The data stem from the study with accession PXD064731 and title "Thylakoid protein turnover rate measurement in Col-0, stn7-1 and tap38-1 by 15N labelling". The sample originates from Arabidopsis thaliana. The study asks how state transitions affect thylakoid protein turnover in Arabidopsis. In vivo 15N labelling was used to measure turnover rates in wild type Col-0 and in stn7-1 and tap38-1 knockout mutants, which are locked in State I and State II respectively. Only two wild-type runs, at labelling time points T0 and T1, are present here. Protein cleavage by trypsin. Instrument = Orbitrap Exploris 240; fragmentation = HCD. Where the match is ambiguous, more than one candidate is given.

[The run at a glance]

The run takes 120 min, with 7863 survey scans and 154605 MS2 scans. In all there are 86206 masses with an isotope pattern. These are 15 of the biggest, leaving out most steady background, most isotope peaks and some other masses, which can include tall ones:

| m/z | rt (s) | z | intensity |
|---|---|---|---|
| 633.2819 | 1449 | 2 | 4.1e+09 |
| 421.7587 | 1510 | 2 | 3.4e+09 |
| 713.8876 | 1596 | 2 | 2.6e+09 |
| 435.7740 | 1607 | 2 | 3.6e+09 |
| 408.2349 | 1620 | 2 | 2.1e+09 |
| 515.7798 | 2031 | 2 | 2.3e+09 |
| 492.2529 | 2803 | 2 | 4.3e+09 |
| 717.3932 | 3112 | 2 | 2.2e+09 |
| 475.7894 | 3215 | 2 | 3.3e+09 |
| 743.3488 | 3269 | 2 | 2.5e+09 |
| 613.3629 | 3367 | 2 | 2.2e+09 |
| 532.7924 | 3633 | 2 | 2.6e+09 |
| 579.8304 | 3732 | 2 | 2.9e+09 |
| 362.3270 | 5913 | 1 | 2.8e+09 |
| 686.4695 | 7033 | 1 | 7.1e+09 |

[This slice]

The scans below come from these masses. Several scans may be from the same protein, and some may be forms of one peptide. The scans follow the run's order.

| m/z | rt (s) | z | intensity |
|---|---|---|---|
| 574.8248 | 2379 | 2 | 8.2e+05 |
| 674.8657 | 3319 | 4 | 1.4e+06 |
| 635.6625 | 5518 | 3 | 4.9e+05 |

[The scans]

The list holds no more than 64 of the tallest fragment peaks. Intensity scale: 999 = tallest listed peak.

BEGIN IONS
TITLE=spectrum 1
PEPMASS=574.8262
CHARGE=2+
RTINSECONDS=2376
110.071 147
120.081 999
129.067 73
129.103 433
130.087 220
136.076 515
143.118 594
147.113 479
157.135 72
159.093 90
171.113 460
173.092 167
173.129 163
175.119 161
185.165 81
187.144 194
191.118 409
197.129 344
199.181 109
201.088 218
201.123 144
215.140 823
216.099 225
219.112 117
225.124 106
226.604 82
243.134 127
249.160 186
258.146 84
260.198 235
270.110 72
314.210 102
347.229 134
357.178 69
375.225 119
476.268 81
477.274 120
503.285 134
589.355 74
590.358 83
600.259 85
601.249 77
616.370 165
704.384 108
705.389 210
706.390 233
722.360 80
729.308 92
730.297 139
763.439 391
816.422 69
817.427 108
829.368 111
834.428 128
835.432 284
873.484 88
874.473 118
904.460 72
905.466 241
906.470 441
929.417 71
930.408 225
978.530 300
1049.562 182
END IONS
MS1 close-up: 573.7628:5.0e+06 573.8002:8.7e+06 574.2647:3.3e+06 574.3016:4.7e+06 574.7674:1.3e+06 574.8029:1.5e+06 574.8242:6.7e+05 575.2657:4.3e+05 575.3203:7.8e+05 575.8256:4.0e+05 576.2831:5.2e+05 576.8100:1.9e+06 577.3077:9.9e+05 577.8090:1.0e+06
Proposed sequence: VASQFLQDLK
P(correct): 0.90
Source protein: Lecithin-cholesterol acyltransferase-like 1 (LCAT1, Q9FZI8)
Fragment annotation:
- 120.081: F immonium
- 143.118: a2
- 147.113: y1
- 171.113: b2
- 129.103: y1-H2O
- 763.439: y6
- 978.530: y8
- 260.198: y2
- 130.087: y1-NH3
- 1049.562: y9
- 616.370: y5
- 503.285: y4
- 375.225: y3
- 874.473: y7-NH3
- 873.484: y7-H2O
- 258.146: b3
- 357.178: int(LQD)
Looks chimeric with: ELAEDIESLK (2+), giving b2 243.134, y3 347.229, y5 589.355, y6 704.384, y8 904.460

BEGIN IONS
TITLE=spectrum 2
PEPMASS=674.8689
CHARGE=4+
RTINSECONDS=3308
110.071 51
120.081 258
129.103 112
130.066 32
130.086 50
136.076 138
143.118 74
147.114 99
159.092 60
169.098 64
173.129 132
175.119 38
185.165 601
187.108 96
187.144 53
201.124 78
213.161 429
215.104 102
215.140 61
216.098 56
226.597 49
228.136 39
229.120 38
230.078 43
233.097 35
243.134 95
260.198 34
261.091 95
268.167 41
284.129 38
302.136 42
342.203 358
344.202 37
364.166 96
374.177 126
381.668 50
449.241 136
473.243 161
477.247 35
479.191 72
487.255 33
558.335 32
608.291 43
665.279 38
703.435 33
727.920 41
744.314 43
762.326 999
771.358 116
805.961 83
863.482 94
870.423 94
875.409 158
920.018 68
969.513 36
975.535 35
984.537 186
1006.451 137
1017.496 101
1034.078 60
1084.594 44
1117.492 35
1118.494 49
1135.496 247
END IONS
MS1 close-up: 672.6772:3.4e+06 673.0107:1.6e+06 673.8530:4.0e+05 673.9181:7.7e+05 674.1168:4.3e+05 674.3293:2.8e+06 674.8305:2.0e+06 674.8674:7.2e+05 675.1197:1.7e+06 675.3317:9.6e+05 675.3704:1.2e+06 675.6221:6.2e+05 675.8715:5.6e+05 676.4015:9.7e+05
Proposed sequence: VDSLNTVEIDGVSHTSILKDEIALK
P(correct): 0.90
Source protein: Lecithin-cholesterol acyltransferase-like 1 (LCAT1, Q9FZI8)
Fragment annotation:
- 984.537: y18++
- 129.103: y1-H2O
- 215.104: b2
- 147.114: y1
- 187.108: a2
- 863.482: y16++
- 805.961: y15++
- 920.018: y17++
- 1034.078: y19++
- 110.071: H immonium
- 130.086: y1-NH3
- 1084.594: y20++
- 302.136: b3
- 727.920: y13++
- 284.129: b3-H2O
- 975.535: y18-H2O++
- 260.198: y2
Looks chimeric with: DNTFVYMC(+57.02)GLK (2+), giving b2 230.078, y5 608.291, y6 771.358, y7 870.423, y8 1017.496

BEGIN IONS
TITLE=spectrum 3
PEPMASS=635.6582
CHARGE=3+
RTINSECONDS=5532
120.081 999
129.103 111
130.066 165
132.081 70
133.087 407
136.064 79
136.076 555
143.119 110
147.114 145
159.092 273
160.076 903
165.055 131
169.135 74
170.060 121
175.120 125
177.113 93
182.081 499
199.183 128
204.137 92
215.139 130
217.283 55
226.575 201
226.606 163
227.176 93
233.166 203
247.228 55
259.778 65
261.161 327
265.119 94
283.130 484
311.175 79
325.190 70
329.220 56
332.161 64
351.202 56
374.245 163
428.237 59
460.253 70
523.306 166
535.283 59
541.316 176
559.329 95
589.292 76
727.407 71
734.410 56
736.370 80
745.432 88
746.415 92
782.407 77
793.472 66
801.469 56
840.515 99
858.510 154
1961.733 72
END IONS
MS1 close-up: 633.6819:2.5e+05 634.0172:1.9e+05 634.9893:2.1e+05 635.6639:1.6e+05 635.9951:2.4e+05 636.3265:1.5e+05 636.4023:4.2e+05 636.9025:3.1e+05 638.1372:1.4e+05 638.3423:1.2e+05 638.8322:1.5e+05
Proposed sequence: no peptide assigned

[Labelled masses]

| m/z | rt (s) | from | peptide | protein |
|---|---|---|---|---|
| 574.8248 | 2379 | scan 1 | VASQFLQDLK | LCAT1 |
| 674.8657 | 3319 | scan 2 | VDSLNTVEIDGVSHTSILKDEIALK | LCAT1 |
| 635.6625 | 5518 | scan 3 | not assigned | - |

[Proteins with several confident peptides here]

- Scans 1 and 2: 2 peptides of Lecithin-cholesterol acyltransferase-like 1 (LCAT1, Q9FZI8). These scans cover residues 179-188 and 387-411 of its 432 residues.